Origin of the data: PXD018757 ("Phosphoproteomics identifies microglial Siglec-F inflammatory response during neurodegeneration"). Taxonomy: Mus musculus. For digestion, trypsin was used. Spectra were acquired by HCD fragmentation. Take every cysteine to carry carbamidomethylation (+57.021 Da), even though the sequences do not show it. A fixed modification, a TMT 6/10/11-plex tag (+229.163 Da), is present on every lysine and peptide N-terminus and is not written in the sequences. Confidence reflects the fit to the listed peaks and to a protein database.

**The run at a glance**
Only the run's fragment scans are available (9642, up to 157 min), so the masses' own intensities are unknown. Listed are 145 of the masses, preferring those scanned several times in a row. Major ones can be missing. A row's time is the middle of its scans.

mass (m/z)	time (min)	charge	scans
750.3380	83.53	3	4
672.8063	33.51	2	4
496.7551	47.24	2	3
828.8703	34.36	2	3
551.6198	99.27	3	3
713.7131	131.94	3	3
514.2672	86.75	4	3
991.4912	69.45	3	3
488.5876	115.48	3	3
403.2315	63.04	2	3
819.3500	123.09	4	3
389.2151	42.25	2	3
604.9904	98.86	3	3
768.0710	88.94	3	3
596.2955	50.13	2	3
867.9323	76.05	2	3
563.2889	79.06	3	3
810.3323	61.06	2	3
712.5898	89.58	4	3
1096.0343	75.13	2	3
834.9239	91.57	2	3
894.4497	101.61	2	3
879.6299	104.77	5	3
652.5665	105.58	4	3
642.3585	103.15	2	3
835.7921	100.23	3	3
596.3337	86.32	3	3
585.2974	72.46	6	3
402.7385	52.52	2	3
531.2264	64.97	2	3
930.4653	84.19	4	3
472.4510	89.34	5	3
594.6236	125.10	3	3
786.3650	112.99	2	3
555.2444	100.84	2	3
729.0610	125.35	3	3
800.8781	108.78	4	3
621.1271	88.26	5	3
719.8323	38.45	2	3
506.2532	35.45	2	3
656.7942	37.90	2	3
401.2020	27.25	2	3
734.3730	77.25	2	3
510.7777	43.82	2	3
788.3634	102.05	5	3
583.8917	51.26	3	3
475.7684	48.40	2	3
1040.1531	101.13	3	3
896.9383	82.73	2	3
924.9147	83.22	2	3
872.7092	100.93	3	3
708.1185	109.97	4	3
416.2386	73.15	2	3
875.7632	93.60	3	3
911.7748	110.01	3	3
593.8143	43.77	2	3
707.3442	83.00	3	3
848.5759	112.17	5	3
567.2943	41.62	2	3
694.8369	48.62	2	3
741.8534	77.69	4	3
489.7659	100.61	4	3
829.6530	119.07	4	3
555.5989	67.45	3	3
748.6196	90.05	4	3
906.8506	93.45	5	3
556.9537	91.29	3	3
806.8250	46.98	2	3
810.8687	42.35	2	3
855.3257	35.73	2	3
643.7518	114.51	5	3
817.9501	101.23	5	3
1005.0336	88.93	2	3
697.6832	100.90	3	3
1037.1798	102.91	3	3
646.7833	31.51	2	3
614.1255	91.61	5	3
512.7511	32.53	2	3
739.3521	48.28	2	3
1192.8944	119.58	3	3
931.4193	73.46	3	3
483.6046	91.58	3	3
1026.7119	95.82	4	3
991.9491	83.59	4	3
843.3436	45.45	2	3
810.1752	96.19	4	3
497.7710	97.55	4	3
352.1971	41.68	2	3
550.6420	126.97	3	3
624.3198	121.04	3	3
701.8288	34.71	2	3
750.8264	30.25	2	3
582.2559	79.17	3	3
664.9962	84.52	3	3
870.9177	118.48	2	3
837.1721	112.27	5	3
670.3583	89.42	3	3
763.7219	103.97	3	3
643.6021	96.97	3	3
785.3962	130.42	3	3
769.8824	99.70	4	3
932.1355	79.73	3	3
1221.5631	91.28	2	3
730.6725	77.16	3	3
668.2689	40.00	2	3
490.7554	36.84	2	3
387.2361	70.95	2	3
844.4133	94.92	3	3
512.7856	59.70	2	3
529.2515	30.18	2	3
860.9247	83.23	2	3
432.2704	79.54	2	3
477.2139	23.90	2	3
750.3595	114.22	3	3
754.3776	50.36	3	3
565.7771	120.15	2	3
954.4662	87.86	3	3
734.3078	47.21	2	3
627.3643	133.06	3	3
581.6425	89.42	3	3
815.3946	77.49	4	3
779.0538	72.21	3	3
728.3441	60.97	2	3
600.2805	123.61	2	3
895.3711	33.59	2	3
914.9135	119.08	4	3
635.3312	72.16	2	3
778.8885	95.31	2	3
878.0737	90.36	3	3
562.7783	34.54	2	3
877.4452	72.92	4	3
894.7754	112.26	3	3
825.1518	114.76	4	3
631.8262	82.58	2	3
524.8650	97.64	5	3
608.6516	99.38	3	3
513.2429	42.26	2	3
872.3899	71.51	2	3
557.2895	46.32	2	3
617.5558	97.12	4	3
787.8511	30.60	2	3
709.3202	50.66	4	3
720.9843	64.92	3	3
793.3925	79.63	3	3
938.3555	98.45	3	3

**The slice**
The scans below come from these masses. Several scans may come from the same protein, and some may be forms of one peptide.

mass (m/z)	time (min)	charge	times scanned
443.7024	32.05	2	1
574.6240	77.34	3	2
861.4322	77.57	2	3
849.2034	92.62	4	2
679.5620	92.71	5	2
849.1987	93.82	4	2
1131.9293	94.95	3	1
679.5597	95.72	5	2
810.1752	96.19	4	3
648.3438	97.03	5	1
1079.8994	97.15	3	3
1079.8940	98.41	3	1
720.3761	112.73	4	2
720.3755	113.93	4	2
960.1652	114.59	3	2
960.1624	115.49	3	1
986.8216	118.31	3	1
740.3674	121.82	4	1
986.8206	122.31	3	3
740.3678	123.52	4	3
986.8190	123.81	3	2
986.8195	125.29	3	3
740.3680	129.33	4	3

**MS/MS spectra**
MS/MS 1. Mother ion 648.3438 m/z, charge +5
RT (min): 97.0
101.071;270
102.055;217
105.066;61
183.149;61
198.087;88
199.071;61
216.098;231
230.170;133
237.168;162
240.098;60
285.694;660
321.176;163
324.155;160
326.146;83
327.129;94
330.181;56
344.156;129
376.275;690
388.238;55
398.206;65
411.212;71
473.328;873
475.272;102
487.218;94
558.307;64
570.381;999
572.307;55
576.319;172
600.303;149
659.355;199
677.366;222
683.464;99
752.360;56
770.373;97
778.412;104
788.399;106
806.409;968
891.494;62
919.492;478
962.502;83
Leading candidate: ASSTTELPPEYLTS[+79.9663]PLSQQSQLPPK
Estimated probability: 40%
Runners-up: ASSTTELPPEYLTSPLSQQS[+79.9663]QLPPK (prob. 30%); ASSTTELPPEYLTSPLS[+79.9663]QQSQLPPK (prob. 10%); ASSTTELPPEYLT[+79.9663]SPLSQQSQLPPK (prob. 5%)
Assigned peaks, assuming the first:
101.071 → immonium Q
102.055 → immonium E
198.087 → SQ-H2O internal
216.098 → SQ internal
230.170 → intact tag
237.168 → y2^2
285.694 → y3^2
324.155 → PPE internal
326.146 → SQQ-H2O internal
344.156 → SQQ internal
376.275 → y1
388.238 → b2
473.328 → y2
475.272 → b3
487.218 → PPEY internal
558.307 → b4-H2O
570.381 → y3
576.319 → b4
600.303 → PPEYL internal
659.355 → b5-H2O
677.366 → b5
683.464 → y4
778.412 → a6
788.399 → b6-H2O
806.409 → b6
891.494 → a7
919.492 → b7

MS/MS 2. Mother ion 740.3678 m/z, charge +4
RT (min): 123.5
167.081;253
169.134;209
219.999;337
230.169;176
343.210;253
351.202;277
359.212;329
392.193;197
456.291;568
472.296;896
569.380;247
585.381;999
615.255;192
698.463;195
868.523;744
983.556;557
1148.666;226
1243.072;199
Leading candidate: ELILS[+79.9663]SEPS[+79.9663]PAVT[+79.9663]PVTPTTLIAPR
Estimated probability: 25%
Runners-up: ELILSS[+79.9663]EPS[+79.9663]PAVT[+79.9663]PVTPTTLIAPR (prob. 25%); ELILS[+79.9663]SEPS[+79.9663]PAVTPVT[+79.9663]PTTLIAPR (prob. 10%); ELILSS[+79.9663]EPS[+79.9663]PAVTPVT[+79.9663]PTTLIAPR (prob. 10%)
Assigned peaks, assuming the first:
230.169 → intact tag
343.210 → y3
359.212 → b1
456.291 → y4
472.296 → b2
569.380 → y5
585.381 → b3
698.463 → b4
868.523 → y8
983.556 → b7-H3PO4
1148.666 → y11-NH3

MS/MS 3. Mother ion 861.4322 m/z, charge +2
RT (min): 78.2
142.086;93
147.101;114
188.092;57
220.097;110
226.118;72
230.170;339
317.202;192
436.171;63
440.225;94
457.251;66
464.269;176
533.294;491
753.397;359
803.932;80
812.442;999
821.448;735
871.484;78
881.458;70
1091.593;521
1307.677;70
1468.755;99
Leading candidate: SFS[+79.9663]PLQPGAAPQGR
Estimated probability: 90%
Assigned peaks:
226.118 → QP internal
230.170 → intact tag
317.202 → b1
440.225 → y4-NH3
457.251 → y4
464.269 → b2
533.294 → b3-H3PO4
753.397 → y8
812.442 → precursor-H3PO4^2
871.484 → b6-H3PO4
881.458 → y9
1091.593 → y11
1307.677 → y13-H3PO4

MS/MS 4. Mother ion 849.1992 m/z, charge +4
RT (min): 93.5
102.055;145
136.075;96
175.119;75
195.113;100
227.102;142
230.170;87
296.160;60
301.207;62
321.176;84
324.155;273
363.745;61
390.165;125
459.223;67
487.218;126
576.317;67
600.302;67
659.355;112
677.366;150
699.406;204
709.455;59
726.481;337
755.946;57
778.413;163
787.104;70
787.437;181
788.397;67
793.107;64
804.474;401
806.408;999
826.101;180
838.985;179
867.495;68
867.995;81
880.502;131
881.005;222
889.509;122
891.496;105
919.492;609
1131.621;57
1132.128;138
Leading candidate: ASSTTELPPEYLTS[+79.9663]PLSQQSQLPPKR
Estimated probability: 90%
Assigned peaks:
102.055 → immonium E
136.075 → immonium Y
175.119 → y1
195.113 → PP internal
227.102 → PE internal
230.170 → intact tag
301.207 → b1
324.155 → PPE internal
363.745 → y4^2
390.165 → PEY internal
487.218 → PPEY internal
576.317 → b4
600.302 → PPEYL internal
659.355 → b5-H2O
677.366 → b5
699.406 → y10^2
709.455 → y4-NH3
726.481 → y4
755.946 → y11^2
778.413 → a6
788.397 → b6-H2O
804.474 → y12^2
806.408 → b6
838.985 → y13-H3PO4^2
889.509 → y14-H3PO4^2
891.496 → a7
919.492 → b7

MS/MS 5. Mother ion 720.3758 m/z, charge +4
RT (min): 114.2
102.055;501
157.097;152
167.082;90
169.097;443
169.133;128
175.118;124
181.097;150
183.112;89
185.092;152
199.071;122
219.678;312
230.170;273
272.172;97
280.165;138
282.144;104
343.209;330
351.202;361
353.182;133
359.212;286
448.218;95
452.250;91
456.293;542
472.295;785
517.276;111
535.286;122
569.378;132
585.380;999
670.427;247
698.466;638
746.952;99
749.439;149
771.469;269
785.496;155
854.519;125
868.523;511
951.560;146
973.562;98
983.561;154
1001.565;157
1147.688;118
Leading candidate: ELILSSEPS[+79.9663]PAVTPVT[+79.9663]PTTLIAPR
Estimated probability: 50%
Runners-up: ELILSSEPSPAVT[+79.9663]PVT[+79.9663]PTTLIAPR (prob. 40%)
Assigned peaks, assuming the first:
102.055 → immonium E
169.097 → PA internal
175.118 → y1
230.170 → intact tag
272.172 → y2
343.209 → y3
359.212 → b1
456.293 → y4
472.295 → b2
569.378 → y5
585.380 → b3
670.427 → y6
698.466 → b4
771.469 → y7
785.496 → b5
854.519 → b6-H2O
868.523 → y8
951.560 → y9-H3PO4
983.561 → b7-H2O
1001.565 → b7
1147.688 → y11-H3PO4

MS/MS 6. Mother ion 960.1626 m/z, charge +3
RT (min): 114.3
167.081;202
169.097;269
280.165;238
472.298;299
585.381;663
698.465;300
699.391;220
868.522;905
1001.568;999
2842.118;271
Leading candidate: ELILSSEPS[+79.9663]PAVTPVT[+79.9663]PTTLIAPR
Estimated probability: 25%
Runners-up: ELILSSEPS[+79.9663]PAVT[+79.9663]PVTPTTLIAPR (prob. 20%); ELILSSEPSPAVT[+79.9663]PVT[+79.9663]PTTLIAPR (prob. 10%)
Assigned peaks, assuming the first:
169.097 → PA internal
472.298 → b2
585.381 → b3
698.465 → b4
868.522 → y8
1001.568 → b7

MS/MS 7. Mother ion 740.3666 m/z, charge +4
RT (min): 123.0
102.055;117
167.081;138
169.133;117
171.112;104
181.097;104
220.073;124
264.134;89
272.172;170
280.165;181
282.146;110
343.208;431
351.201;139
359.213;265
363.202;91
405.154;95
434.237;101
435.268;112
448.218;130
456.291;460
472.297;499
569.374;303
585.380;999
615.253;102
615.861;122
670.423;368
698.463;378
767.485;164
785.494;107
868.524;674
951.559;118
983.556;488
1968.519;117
Leading candidate: ELILSS[+79.9663]EPS[+79.9663]PAVTPVT[+79.9663]PTTLIAPR
Estimated probability: 35%
Runners-up: ELILSS[+79.9663]EPSPAVT[+79.9663]PVT[+79.9663]PTTLIAPR (prob. 30%); ELILSSEPS[+79.9663]PAVT[+79.9663]PVT[+79.9663]PTTLIAPR (prob. 20%); ELILSS[+79.9663]EPS[+79.9663]PAVT[+79.9663]PVTPTTLIAPR (prob. 15%)
Assigned peaks, assuming the first:
102.055 → immonium E
171.112 → AV internal
272.172 → y2
343.208 → y3
359.213 → b1
456.291 → y4
472.297 → b2
569.374 → y5
585.380 → b3
670.423 → y6
698.463 → b4
767.485 → b5-H2O
785.494 → b5
868.524 → y8
951.559 → y9-H3PO4
983.556 → b7-H3PO4

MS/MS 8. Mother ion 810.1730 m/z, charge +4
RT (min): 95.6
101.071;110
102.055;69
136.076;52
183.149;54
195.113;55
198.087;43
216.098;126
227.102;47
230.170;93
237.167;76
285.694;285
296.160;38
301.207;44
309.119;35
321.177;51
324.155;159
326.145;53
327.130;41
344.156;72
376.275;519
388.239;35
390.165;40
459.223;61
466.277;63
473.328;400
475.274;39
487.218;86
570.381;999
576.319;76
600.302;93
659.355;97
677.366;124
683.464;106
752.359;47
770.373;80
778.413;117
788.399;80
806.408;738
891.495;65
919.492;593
Leading candidate: ASSTTELPPEYLTS[+79.9663]PLSQQSQLPPK
Estimated probability: 40%
Runners-up: ASSTTELPPEYLTSPLSQQS[+79.9663]QLPPK (prob. 25%); ASSTTELPPEYLTSPLS[+79.9663]QQSQLPPK (prob. 10%); ASSTTELPPEY[+79.9663]LTSPLSQQSQLPPK (prob. 5%)
Assigned peaks, assuming the first:
101.071 → immonium Q
102.055 → immonium E
136.076 → immonium Y
195.113 → PP internal
198.087 → SQ-H2O internal
216.098 → SQ internal
227.102 → PE internal
230.170 → intact tag
237.167 → y2^2
285.694 → y3^2
301.207 → b1
324.155 → PPE internal
326.145 → SQQ-H2O internal
344.156 → SQQ internal
376.275 → y1
388.239 → b2
390.165 → PEY internal
473.328 → y2
475.274 → b3
487.218 → PPEY internal
570.381 → y3
576.319 → b4
600.302 → PPEYL internal
659.355 → b5-H2O
677.366 → b5
683.464 → y4
778.413 → a6
788.399 → b6-H2O
806.408 → b6
891.495 → a7
919.492 → b7

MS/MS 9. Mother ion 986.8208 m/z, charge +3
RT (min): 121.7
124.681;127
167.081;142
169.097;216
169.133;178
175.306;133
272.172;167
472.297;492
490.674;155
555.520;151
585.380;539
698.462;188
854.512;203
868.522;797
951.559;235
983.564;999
Leading candidate: ELILS[+79.9663]SEPS[+79.9663]PAVTPVT[+79.9663]PTTLIAPR
Estimated probability: 30%
Runners-up: ELILSS[+79.9663]EPS[+79.9663]PAVTPVT[+79.9663]PTTLIAPR (prob. 20%); ELILS[+79.9663]SEPSPAVT[+79.9663]PVT[+79.9663]PTTLIAPR (prob. 20%); ELILSS[+79.9663]EPSPAVT[+79.9663]PVT[+79.9663]PTTLIAPR (prob. 15%)
Assigned peaks, assuming the first:
169.097 → PA internal
272.172 → y2
472.297 → b2
585.380 → b3
698.462 → b4
854.512 → b6-H3PO4
868.522 → y8
951.559 → y9-H3PO4
983.564 → b7-H3PO4

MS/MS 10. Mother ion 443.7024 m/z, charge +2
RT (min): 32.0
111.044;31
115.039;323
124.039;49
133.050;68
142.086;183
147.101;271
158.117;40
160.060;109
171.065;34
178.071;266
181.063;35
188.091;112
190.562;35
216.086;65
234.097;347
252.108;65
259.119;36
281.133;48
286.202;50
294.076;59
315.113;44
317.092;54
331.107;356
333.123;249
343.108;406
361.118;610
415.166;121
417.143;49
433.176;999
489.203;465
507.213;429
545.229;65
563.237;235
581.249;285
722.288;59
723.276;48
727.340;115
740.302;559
Leading candidate: none found

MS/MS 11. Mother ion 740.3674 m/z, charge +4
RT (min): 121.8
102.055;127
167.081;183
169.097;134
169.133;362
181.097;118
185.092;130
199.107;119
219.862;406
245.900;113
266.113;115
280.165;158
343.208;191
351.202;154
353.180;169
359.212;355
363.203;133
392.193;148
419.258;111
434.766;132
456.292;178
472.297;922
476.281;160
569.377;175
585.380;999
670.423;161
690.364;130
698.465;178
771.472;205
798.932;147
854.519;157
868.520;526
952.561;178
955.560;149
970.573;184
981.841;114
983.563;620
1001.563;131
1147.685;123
Leading candidate: ELILSSEPS[+79.9663]PAVT[+79.9663]PVT[+79.9663]PTTLIAPR
Estimated probability: 60%
Runners-up: ELILS[+79.9663]SEPS[+79.9663]PAVTPVT[+79.9663]PTTLIAPR (prob. 10%); ELILSS[+79.9663]EPS[+79.9663]PAVTPVT[+79.9663]PTTLIAPR (prob. 10%); ELILS[+79.9663]SEPSPAVT[+79.9663]PVT[+79.9663]PTTLIAPR (prob. 5%)
Assigned peaks, assuming the first:
102.055 → immonium E
169.097 → PA internal
181.097 → PT-H2O internal
199.107 → PT internal
343.208 → y3
359.212 → b1
434.766 → y8^2
456.292 → y4
472.297 → b2
476.281 → y9-H3PO4^2
569.377 → y5
585.380 → b3
670.423 → y6
698.465 → b4
771.472 → y7
854.519 → b6-H2O
868.520 → y8
983.563 → b7-H2O
1001.563 → b7
1147.685 → y11-H3PO4

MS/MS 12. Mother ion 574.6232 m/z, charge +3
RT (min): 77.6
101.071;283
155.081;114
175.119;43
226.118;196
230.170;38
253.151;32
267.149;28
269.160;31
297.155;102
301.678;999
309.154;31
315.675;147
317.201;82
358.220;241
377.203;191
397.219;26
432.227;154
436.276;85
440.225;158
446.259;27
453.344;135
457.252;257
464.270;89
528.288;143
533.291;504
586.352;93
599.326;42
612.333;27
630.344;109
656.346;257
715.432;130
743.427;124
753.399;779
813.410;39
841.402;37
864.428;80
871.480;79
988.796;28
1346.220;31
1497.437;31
Same neutral mass as scan 3, at another charge. The peaks in common include that scan's b1, b2, y4 and y8.
Leading candidate: SFS[+79.9663]PLQPGAAPQGR
Estimated probability: 99%
Assigned peaks:
101.071 → immonium Q
155.081 → PG internal
175.119 → y1
226.118 → QP internal
230.170 → intact tag
297.155 → APQ internal
317.201 → b1
377.203 → y8^2
436.276 → a2
440.225 → y4-NH3
446.259 → b2-H2O
457.252 → y4
464.270 → b2
528.288 → y5
533.291 → b3-H3PO4
599.326 → y6
630.344 → b4-H3PO4
656.346 → y7
743.427 → b5-H3PO4
753.399 → y8
813.410 → a5
841.402 → b5
864.428 → y9-NH3
871.480 → b6-H3PO4

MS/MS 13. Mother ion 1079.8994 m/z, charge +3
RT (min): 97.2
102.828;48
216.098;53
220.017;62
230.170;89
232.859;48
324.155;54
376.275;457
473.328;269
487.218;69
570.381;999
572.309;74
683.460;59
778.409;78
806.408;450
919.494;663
Leading candidate: ASSTTELPPEYLTS[+79.9663]PLSQQSQLPPK
Estimated probability: 35%
Runners-up: ASSTTELPPEYLTSPLSQQS[+79.9663]QLPPK (prob. 20%); ASSTTELPPEY[+79.9663]LTSPLSQQSQLPPK (prob. 15%); ASSTTELPPEYLTSPLS[+79.9663]QQSQLPPK (prob. 10%)
Assigned peaks, assuming the first:
216.098 → SQ internal
230.170 → intact tag
324.155 → PPE internal
376.275 → y1
473.328 → y2
487.218 → PPEY internal
570.381 → y3
683.460 → y4
778.409 → a6
806.408 → b6
919.494 → b7

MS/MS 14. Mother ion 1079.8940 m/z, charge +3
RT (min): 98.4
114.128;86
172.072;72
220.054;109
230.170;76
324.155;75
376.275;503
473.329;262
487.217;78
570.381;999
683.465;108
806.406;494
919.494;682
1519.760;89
Leading candidate: ASSTTELPPEYLTS[+79.9663]PLSQQSQLPPK
Estimated probability: 35%
Runners-up: ASSTTELPPEYLTSPLSQQS[+79.9663]QLPPK (prob. 20%); ASSTTELPPEY[+79.9663]LTSPLSQQSQLPPK (prob. 15%); ASSTTELPPEYLTSPLS[+79.9663]QQSQLPPK (prob. 10%)
Assigned peaks, assuming the first:
230.170 → intact tag
324.155 → PPE internal
376.275 → y1
473.329 → y2
487.217 → PPEY internal
570.381 → y3
683.465 → y4
806.406 → b6
919.494 → b7

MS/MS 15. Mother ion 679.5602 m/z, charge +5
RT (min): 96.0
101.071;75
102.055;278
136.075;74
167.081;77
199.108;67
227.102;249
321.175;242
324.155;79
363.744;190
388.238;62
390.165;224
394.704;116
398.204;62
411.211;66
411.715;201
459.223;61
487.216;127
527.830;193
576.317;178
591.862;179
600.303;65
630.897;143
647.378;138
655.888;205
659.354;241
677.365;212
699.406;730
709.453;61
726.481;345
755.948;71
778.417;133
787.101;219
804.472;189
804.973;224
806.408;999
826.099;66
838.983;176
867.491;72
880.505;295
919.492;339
Same neutral mass as scan 4, in a different charge state, but 2 min later. The peaks in common include that scan's b5, b6, b7, y4, y4^2, y10^2, y11^2 and y12^2.
Leading candidate: ASSTTELPPEYLTS[+79.9663]PLSQQSQLPPKR
Estimated probability: 95%
Assigned peaks:
101.071 → immonium Q
102.055 → immonium E
136.075 → immonium Y
199.108 → PE-CO internal
227.102 → PE internal
324.155 → PPE internal
363.744 → y4^2
388.238 → b2
390.165 → PEY internal
487.216 → PPEY internal
527.830 → y7^2
576.317 → b4
591.862 → y8^2
600.303 → PPEYL internal
647.378 → y9-NH3^2
655.888 → y9^2
659.354 → b5-H2O
677.365 → b5
699.406 → y10^2
709.453 → y4-NH3
726.481 → y4
755.948 → y11^2
778.417 → a6
804.472 → y12^2
804.973 → y12^2 iso1
806.408 → b6
838.983 → y13-H3PO4^2
919.492 → b7

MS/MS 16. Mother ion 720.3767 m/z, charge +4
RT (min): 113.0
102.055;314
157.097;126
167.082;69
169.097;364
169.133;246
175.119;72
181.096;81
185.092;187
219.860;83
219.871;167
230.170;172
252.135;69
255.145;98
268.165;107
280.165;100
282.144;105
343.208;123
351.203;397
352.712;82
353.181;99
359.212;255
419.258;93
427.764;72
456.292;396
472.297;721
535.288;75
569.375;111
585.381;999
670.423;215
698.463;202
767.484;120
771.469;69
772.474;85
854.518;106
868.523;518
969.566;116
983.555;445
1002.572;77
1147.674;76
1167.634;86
Leading candidate: ELILS[+79.9663]SEPSPAVT[+79.9663]PVTPTTLIAPR
Estimated probability: 30%
Runners-up: ELILSS[+79.9663]EPSPAVT[+79.9663]PVTPTTLIAPR (prob. 20%); ELILS[+79.9663]SEPS[+79.9663]PAVTPVTPTTLIAPR (prob. 15%); ELILSS[+79.9663]EPS[+79.9663]PAVTPVTPTTLIAPR (prob. 10%)
Assigned peaks, assuming the first:
102.055 → immonium E
157.097 → PS-CO internal
167.082 → PS-H2O internal
169.097 → PA internal
175.119 → y1
185.092 → PS internal
230.170 → intact tag
255.145 → y2-NH3
268.165 → PAV internal
282.144 → PSP internal
343.208 → y3
353.181 → PSPA internal
359.212 → b1
456.292 → y4
472.297 → b2
569.375 → y5
585.381 → b3
670.423 → y6
698.463 → b4
767.484 → b5-H3PO4
771.469 → y7
854.518 → b6-H3PO4
868.523 → y8
969.566 → y9
983.555 → b7-H3PO4
1147.674 → y11-H2O
1167.634 → b9-H3PO4

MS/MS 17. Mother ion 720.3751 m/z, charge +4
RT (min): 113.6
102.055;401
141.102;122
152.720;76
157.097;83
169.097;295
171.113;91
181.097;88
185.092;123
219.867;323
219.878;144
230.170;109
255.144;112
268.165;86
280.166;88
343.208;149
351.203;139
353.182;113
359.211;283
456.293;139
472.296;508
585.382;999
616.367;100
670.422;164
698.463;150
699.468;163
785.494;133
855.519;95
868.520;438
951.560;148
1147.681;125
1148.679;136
Leading candidate: ELILSSEPS[+79.9663]PAVTPVT[+79.9663]PTTLIAPR
Estimated probability: 45%
Runners-up: ELILSS[+79.9663]EPSPAVTPVT[+79.9663]PTTLIAPR (prob. 25%); ELILSSEPSPAVT[+79.9663]PVT[+79.9663]PTTLIAPR (prob. 15%)
Assigned peaks, assuming the first:
102.055 → immonium E
141.102 → PA-CO internal
169.097 → PA internal
171.113 → AV internal
230.170 → intact tag
255.144 → y2-NH3
268.165 → PAV internal
343.208 → y3
359.211 → b1
456.293 → y4
472.296 → b2
585.382 → b3
670.422 → y6
698.463 → b4
785.494 → b5
868.520 → y8
951.560 → y9-H3PO4
1147.681 → y11-H3PO4
1148.679 → y11-H3PO4 iso1

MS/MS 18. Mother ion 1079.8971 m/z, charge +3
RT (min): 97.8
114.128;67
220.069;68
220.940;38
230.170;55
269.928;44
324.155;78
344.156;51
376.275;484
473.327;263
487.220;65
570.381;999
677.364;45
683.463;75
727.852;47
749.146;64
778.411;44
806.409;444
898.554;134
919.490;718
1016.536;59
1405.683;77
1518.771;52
Compared with scan 15, this peptide measures about 156.10 Da lighter. Shared peaks include scan 15's b5, b6 and b7. Shifted by that mass: scan 15's y4 to 570.381 (y3 here).
Leading candidate: ASSTTELPPEYLTS[+79.9663]PLSQQSQLPPK
Estimated probability: 60%
Runners-up: ASSTTELPPEYLTSPLS[+79.9663]QQSQLPPK (prob. 15%); ASSTTELPPEYLT[+79.9663]SPLSQQSQLPPK (prob. 5%)
Assigned peaks, assuming the first:
230.170 → intact tag
324.155 → PPE internal
344.156 → SQQ internal
376.275 → y1
473.327 → y2
487.220 → PPEY internal
570.381 → y3
677.364 → b5
683.463 → y4
778.411 → a6
806.409 → b6
898.554 → y6
919.490 → b7
1016.536 → b8
1405.683 → b11
1518.771 → b12

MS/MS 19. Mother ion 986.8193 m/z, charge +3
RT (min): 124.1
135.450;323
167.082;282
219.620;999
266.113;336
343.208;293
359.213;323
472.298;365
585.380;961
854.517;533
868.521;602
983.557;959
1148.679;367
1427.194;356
Leading candidate: ELILS[+79.9663]SEPS[+79.9663]PAVT[+79.9663]PVTPTTLIAPR
Estimated probability: 25%
Runners-up: ELILS[+79.9663]SEPS[+79.9663]PAVTPVT[+79.9663]PTTLIAPR (prob. 20%); ELILS[+79.9663]SEPSPAVT[+79.9663]PVT[+79.9663]PTTLIAPR (prob. 15%); ELILSS[+79.9663]EPS[+79.9663]PAVT[+79.9663]PVTPTTLIAPR (prob. 10%)
Assigned peaks, assuming the first:
343.208 → y3
359.213 → b1
472.298 → b2
585.380 → b3
854.517 → b6-H3PO4
868.521 → y8
983.557 → b7-H3PO4
1148.679 → y11-NH3

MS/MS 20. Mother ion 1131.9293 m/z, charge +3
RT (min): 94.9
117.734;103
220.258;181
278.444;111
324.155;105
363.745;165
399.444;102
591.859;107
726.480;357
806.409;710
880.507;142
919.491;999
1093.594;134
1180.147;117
Leading candidate: ASSTTELPPEYLTS[+79.9663]PLSQQSQLPPKR
Estimated probability: 25%
Runners-up: ASSTTELPPEYLTSPLS[+79.9663]QQSQLPPKR (prob. 10%); ASSTTELPPEYLTSPLSQQS[+79.9663]QLPPKR (prob. 10%); ASSTTELPPEY[+79.9663]LTSPLSQQSQLPPKR (prob. 5%)
Assigned peaks, assuming the first:
324.155 → PPE internal
363.745 → y4^2
591.859 → y8^2
726.480 → y4
806.409 → b6
919.491 → b7

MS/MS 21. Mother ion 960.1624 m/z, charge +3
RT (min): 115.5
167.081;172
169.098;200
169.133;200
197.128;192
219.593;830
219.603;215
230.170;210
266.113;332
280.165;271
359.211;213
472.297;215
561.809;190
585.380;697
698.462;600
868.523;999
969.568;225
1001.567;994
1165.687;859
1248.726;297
Leading candidate: ELILSSEPS[+79.9663]PAVT[+79.9663]PVTPTTLIAPR
Estimated probability: 90%
Assigned peaks:
169.098 → PA internal
169.133 → PV-CO internal
197.128 → PV internal
230.170 → intact tag
359.211 → b1
472.297 → b2
585.380 → b3
698.462 → b4
868.523 → y8
969.568 → y9
1001.567 → b7
1165.687 → y11
1248.726 → y12-H3PO4

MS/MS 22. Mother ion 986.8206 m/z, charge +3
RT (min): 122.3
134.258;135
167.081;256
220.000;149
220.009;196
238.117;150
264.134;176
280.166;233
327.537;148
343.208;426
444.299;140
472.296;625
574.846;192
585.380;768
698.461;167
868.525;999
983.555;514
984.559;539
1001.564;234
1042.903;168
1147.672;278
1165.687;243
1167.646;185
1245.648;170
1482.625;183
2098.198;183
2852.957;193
Against scan 21, the neutral mass is about 79.97 Da heavier. Shared peaks include that scan's b2, b3, b4, b7 and y8. Moved by the same mass: scan 21's y11 to 1245.648.
Leading candidate: ELILSSEPS[+79.9663]PAVT[+79.9663]PVT[+79.9663]PTTLIAPR
Estimated probability: 80%
Assigned peaks:
343.208 → y3
444.299 → a2
472.296 → b2
585.380 → b3
698.461 → b4
868.525 → y8
983.555 → b7-H2O
984.559 → b7-H2O iso1
1001.564 → b7
1147.672 → y11-H3PO4
1167.646 → b9-H3PO4
1245.648 → y11

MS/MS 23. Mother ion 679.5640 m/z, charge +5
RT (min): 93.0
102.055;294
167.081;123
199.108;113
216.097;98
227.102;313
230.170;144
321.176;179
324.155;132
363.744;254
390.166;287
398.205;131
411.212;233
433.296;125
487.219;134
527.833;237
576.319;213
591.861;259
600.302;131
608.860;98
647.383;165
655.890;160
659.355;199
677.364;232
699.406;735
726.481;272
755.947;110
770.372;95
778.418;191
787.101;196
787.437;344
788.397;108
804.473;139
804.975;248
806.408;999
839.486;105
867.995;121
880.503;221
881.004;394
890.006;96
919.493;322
The same neutral mass as scan 4, in a different charge state. The peaks in common include that scan's b5, b6, b7, y4, y4^2, y10^2, y11^2 and y12^2.
Leading candidate: ASSTTELPPEYLTS[+79.9663]PLSQQSQLPPKR
Estimated probability: 65%
Runners-up: ASSTTELPPEY[+79.9663]LTSPLSQQSQLPPKR (prob. 15%); ASSTTELPPEYLT[+79.9663]SPLSQQSQLPPKR (prob. 10%)
Assigned peaks, assuming the first:
102.055 → immonium E
199.108 → PE-CO internal
216.097 → SQ internal
227.102 → PE internal
230.170 → intact tag
324.155 → PPE internal
363.744 → y4^2
390.166 → PEY internal
487.219 → PPEY internal
527.833 → y7^2
576.319 → b4
591.861 → y8^2
600.302 → PPEYL internal
647.383 → y9-NH3^2
655.890 → y9^2
659.355 → b5-H2O
677.364 → b5
699.406 → y10^2
726.481 → y4
755.947 → y11^2
778.418 → a6
788.397 → b6-H2O
804.473 → y12^2
804.975 → y12^2 iso1
806.408 → b6
919.493 → b7

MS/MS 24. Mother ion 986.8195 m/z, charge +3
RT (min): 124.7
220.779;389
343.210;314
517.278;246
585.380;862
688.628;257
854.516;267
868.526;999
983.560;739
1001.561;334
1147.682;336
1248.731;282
Leading candidate: ELILS[+79.9663]SEPS[+79.9663]PAVTPVT[+79.9663]PTTLIAPR
Estimated probability: 45%
Runners-up: ELILSS[+79.9663]EPS[+79.9663]PAVTPVT[+79.9663]PTTLIAPR (prob. 30%); ELILSSEPS[+79.9663]PAVT[+79.9663]PVT[+79.9663]PTTLIAPR (prob. 10%)
Assigned peaks, assuming the first:
343.210 → y3
585.380 → b3
854.516 → b6-H3PO4
868.526 → y8
983.560 → b7-H3PO4
1147.682 → y11-H3PO4
1248.731 → y12-H3PO4

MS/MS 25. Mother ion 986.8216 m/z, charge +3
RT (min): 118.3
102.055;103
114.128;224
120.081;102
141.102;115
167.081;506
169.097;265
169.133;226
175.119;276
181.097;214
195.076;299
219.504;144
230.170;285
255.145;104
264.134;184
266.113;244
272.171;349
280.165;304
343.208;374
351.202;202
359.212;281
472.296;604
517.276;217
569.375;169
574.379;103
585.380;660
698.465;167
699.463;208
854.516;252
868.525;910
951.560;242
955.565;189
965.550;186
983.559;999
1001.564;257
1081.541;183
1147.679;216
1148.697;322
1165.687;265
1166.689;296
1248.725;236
Relative to scan 21, the neutral mass is about 79.98 Da heavier. The peaks in common include scan 21's b1, b2, b3, b4 and y8. Shifted by that mass: that scan's b7 to 1081.541.
Leading candidate: ELILS[+79.9663]SEPS[+79.9663]PAVTPVT[+79.9663]PTTLIAPR
Estimated probability: 55%
Runners-up: ELILSS[+79.9663]EPS[+79.9663]PAVTPVT[+79.9663]PTTLIAPR (prob. 25%); ELILS[+79.9663]SEPS[+79.9663]PAVT[+79.9663]PVTPTTLIAPR (prob. 5%)
Assigned peaks, assuming the first:
102.055 → immonium E
141.102 → PA-CO internal
169.097 → PA internal
175.119 → y1
230.170 → intact tag
255.145 → y2-NH3
272.171 → y2
343.208 → y3
359.212 → b1
472.296 → b2
569.375 → y5
585.380 → b3
698.465 → b4
854.516 → b6-H3PO4
868.525 → y8
951.560 → y9-H3PO4
983.559 → b7-H3PO4
1081.541 → b7
1147.679 → y11-H3PO4
1248.725 → y12-H3PO4

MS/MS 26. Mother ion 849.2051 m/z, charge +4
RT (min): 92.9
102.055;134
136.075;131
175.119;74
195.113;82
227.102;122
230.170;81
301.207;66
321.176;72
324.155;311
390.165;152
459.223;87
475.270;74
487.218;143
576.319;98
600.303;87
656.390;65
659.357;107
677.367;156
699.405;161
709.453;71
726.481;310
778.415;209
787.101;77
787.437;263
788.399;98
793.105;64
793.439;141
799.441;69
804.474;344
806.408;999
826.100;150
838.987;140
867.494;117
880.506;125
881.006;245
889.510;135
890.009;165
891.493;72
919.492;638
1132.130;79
The same precursor as scan 4. Recurring here: that scan's b4, b5, b6, b7, y1, y4, y10^2 and y12^2.
Leading candidate: ASSTTELPPEYLTS[+79.9663]PLSQQSQLPPKR
Estimated probability: 90%
Assigned peaks:
102.055 → immonium E
136.075 → immonium Y
175.119 → y1
195.113 → PP internal
227.102 → PE internal
230.170 → intact tag
301.207 → b1
324.155 → PPE internal
390.165 → PEY internal
475.270 → b3
487.218 → PPEY internal
576.319 → b4
600.303 → PPEYL internal
659.357 → b5-H2O
677.367 → b5
699.405 → y10^2
709.453 → y4-NH3
726.481 → y4
778.415 → a6
788.399 → b6-H2O
804.474 → y12^2
806.408 → b6
838.987 → y13-H3PO4^2
889.510 → y14-H3PO4^2
890.009 → y14-H3PO4^2 iso1
891.493 → a7
919.492 → b7

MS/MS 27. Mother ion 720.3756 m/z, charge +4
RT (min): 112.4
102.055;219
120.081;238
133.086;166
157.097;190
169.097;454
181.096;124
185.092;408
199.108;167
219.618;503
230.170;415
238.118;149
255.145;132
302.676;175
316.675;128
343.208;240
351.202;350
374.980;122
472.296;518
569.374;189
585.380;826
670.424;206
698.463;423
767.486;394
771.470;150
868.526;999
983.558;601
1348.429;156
Leading candidate: ELILSS[+79.9663]EPS[+79.9663]PAVTPVTPTTLIAPR
Estimated probability: 20%
Runners-up: ELILS[+79.9663]SEPS[+79.9663]PAVTPVTPTTLIAPR (prob. 20%); ELILSSEPS[+79.9663]PAVT[+79.9663]PVTPTTLIAPR (prob. 10%); ELILSS[+79.9663]EPSPAVT[+79.9663]PVTPTTLIAPR (prob. 10%)
Assigned peaks, assuming the first:
102.055 → immonium E
169.097 → PA internal
181.096 → TP-H2O internal
199.108 → TP internal
230.170 → intact tag
255.145 → y2-NH3
343.208 → y3
472.296 → b2
569.374 → y5
585.380 → b3
670.424 → y6
698.463 → b4
767.486 → b5-H2O
771.470 → y7
868.526 → y8
983.558 → b7-H3PO4

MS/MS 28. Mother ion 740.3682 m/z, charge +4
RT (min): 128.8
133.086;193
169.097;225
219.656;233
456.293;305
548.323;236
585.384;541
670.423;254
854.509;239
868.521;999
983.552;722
Leading candidate: ELILS[+79.9663]SEPS[+79.9663]PAVT[+79.9663]PVTPTTLIAPR
Estimated probability: 20%
Runners-up: ELILSS[+79.9663]EPS[+79.9663]PAVT[+79.9663]PVTPTTLIAPR (prob. 15%); ELILS[+79.9663]SEPS[+79.9663]PAVTPVT[+79.9663]PTTLIAPR (prob. 15%); ELILS[+79.9663]SEPSPAVT[+79.9663]PVT[+79.9663]PTTLIAPR (prob. 10%)
Assigned peaks, assuming the first:
169.097 → PA internal
456.293 → y4
585.384 → b3
670.423 → y6
854.509 → b6-H3PO4
868.521 → y8
983.552 → b7-H3PO4

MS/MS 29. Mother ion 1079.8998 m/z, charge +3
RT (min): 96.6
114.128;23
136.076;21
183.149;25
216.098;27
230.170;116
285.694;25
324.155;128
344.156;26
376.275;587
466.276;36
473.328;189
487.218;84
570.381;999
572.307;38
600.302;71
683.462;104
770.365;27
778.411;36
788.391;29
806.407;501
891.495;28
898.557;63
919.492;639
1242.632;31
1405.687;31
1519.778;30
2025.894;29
Against scan 15, the neutral mass is about 156.09 Da lighter. Shared peaks include scan 15's b6 and b7. Shifted by that mass, divided by the ion's charge: scan 15's y4 to 570.381 (y3 here), y4^2 to 285.694 (y3^2 here).
Leading candidate: ASSTTELPPEYLTS[+79.9663]PLSQQSQLPPK
Estimated probability: 60%
Runners-up: ASSTTELPPEYLTSPLS[+79.9663]QQSQLPPK (prob. 20%); ASSTTELPPEYLT[+79.9663]SPLSQQSQLPPK (prob. 10%)
Assigned peaks, assuming the first:
136.076 → immonium Y
216.098 → SQ internal
230.170 → intact tag
285.694 → y3^2
324.155 → PPE internal
344.156 → SQQ internal
376.275 → y1
473.328 → y2
487.218 → PPEY internal
570.381 → y3
600.302 → PPEYL internal
683.462 → y4
778.411 → a6
788.391 → b6-H2O
806.407 → b6
891.495 → a7
898.557 → y6
919.492 → b7
1242.632 → b10

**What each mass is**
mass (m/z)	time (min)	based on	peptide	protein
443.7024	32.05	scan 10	not assigned	-
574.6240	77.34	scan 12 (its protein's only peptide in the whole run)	SFS[+79.9663]PLQPGAAPQGR	Atg9a (rests on one peptide)
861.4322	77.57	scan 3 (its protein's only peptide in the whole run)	SFS[+79.9663]PLQPGAAPQGR	Atg9a (rests on one peptide)
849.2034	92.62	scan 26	ASSTTELPPEYLTS[+79.9663]PLSQQSQLPPKR	Hgs
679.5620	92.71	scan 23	ASSTTELPPEYLTS[+79.9663]PLSQQSQLPPKR (site uncertain)	Hgs
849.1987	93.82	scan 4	ASSTTELPPEYLTS[+79.9663]PLSQQSQLPPKR	Hgs
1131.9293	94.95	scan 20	ASSTTELPPEYLTS[+79.9663]PLSQQSQLPPKR (only a guess)	Hgs, if the peptide is right
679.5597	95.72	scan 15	ASSTTELPPEYLTS[+79.9663]PLSQQSQLPPKR	Hgs
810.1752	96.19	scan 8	ASSTTELPPEYLTS[+79.9663]PLSQQSQLPPK (site uncertain)	Hgs
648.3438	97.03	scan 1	ASSTTELPPEYLTS[+79.9663]PLSQQSQLPPK (site uncertain)	Hgs
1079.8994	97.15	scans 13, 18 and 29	ASSTTELPPEYLTS[+79.9663]PLSQQSQLPPK (site uncertain)	Hgs
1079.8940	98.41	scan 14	ASSTTELPPEYLTS[+79.9663]PLSQQSQLPPK (site uncertain)	Hgs
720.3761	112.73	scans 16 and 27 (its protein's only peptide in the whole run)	ELILS[+79.9663]SEPSPAVT[+79.9663]PVTPTTLIAPR (only a guess)	Snx2, if the peptide is right (rests on one peptide)
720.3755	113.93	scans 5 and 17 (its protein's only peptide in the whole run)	ELILSSEPS[+79.9663]PAVTPVT[+79.9663]PTTLIAPR (site uncertain)	Snx2 (rests on one peptide)
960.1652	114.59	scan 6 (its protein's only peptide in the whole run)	ELILSSEPS[+79.9663]PAVTPVT[+79.9663]PTTLIAPR (only a guess)	Snx2, if the peptide is right (rests on one peptide)
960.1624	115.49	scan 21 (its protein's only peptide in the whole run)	ELILSSEPS[+79.9663]PAVT[+79.9663]PVTPTTLIAPR	Snx2 (rests on one peptide)
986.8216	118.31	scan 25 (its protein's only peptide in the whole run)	ELILS[+79.9663]SEPS[+79.9663]PAVTPVT[+79.9663]PTTLIAPR (site uncertain)	Snx2 (rests on one peptide)
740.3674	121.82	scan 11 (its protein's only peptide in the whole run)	ELILSSEPS[+79.9663]PAVT[+79.9663]PVT[+79.9663]PTTLIAPR (site uncertain)	Snx2 (rests on one peptide)
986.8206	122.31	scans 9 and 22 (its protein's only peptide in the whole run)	ELILSSEPS[+79.9663]PAVT[+79.9663]PVT[+79.9663]PTTLIAPR (uncertain)	Snx2, if the peptide is right (rests on one peptide)
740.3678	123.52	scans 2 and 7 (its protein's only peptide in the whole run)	ELILSS[+79.9663]EPS[+79.9663]PAVTPVT[+79.9663]PTTLIAPR (site uncertain)	Snx2 (rests on one peptide)
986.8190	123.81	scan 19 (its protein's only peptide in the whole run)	ELILS[+79.9663]SEPS[+79.9663]PAVT[+79.9663]PVTPTTLIAPR (only a guess)	Snx2, if the peptide is right (rests on one peptide)
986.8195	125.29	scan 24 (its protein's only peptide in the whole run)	ELILS[+79.9663]SEPS[+79.9663]PAVTPVT[+79.9663]PTTLIAPR (site uncertain)	Snx2 (rests on one peptide)
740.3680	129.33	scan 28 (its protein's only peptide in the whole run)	ELILS[+79.9663]SEPS[+79.9663]PAVT[+79.9663]PVTPTTLIAPR (only a guess)	Snx2, if the peptide is right (rests on one peptide)

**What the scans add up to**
- Scans 1, 4, 8, 13, 14, 15, 18, 23, 26 and 29: 2 peptides of Hepatocyte growth factor-regulated tyrosine kinase substrate (Hgs, Q99LI8). These scans cover residues 227-252 of its 775 residues. Scan 20 may belong here too.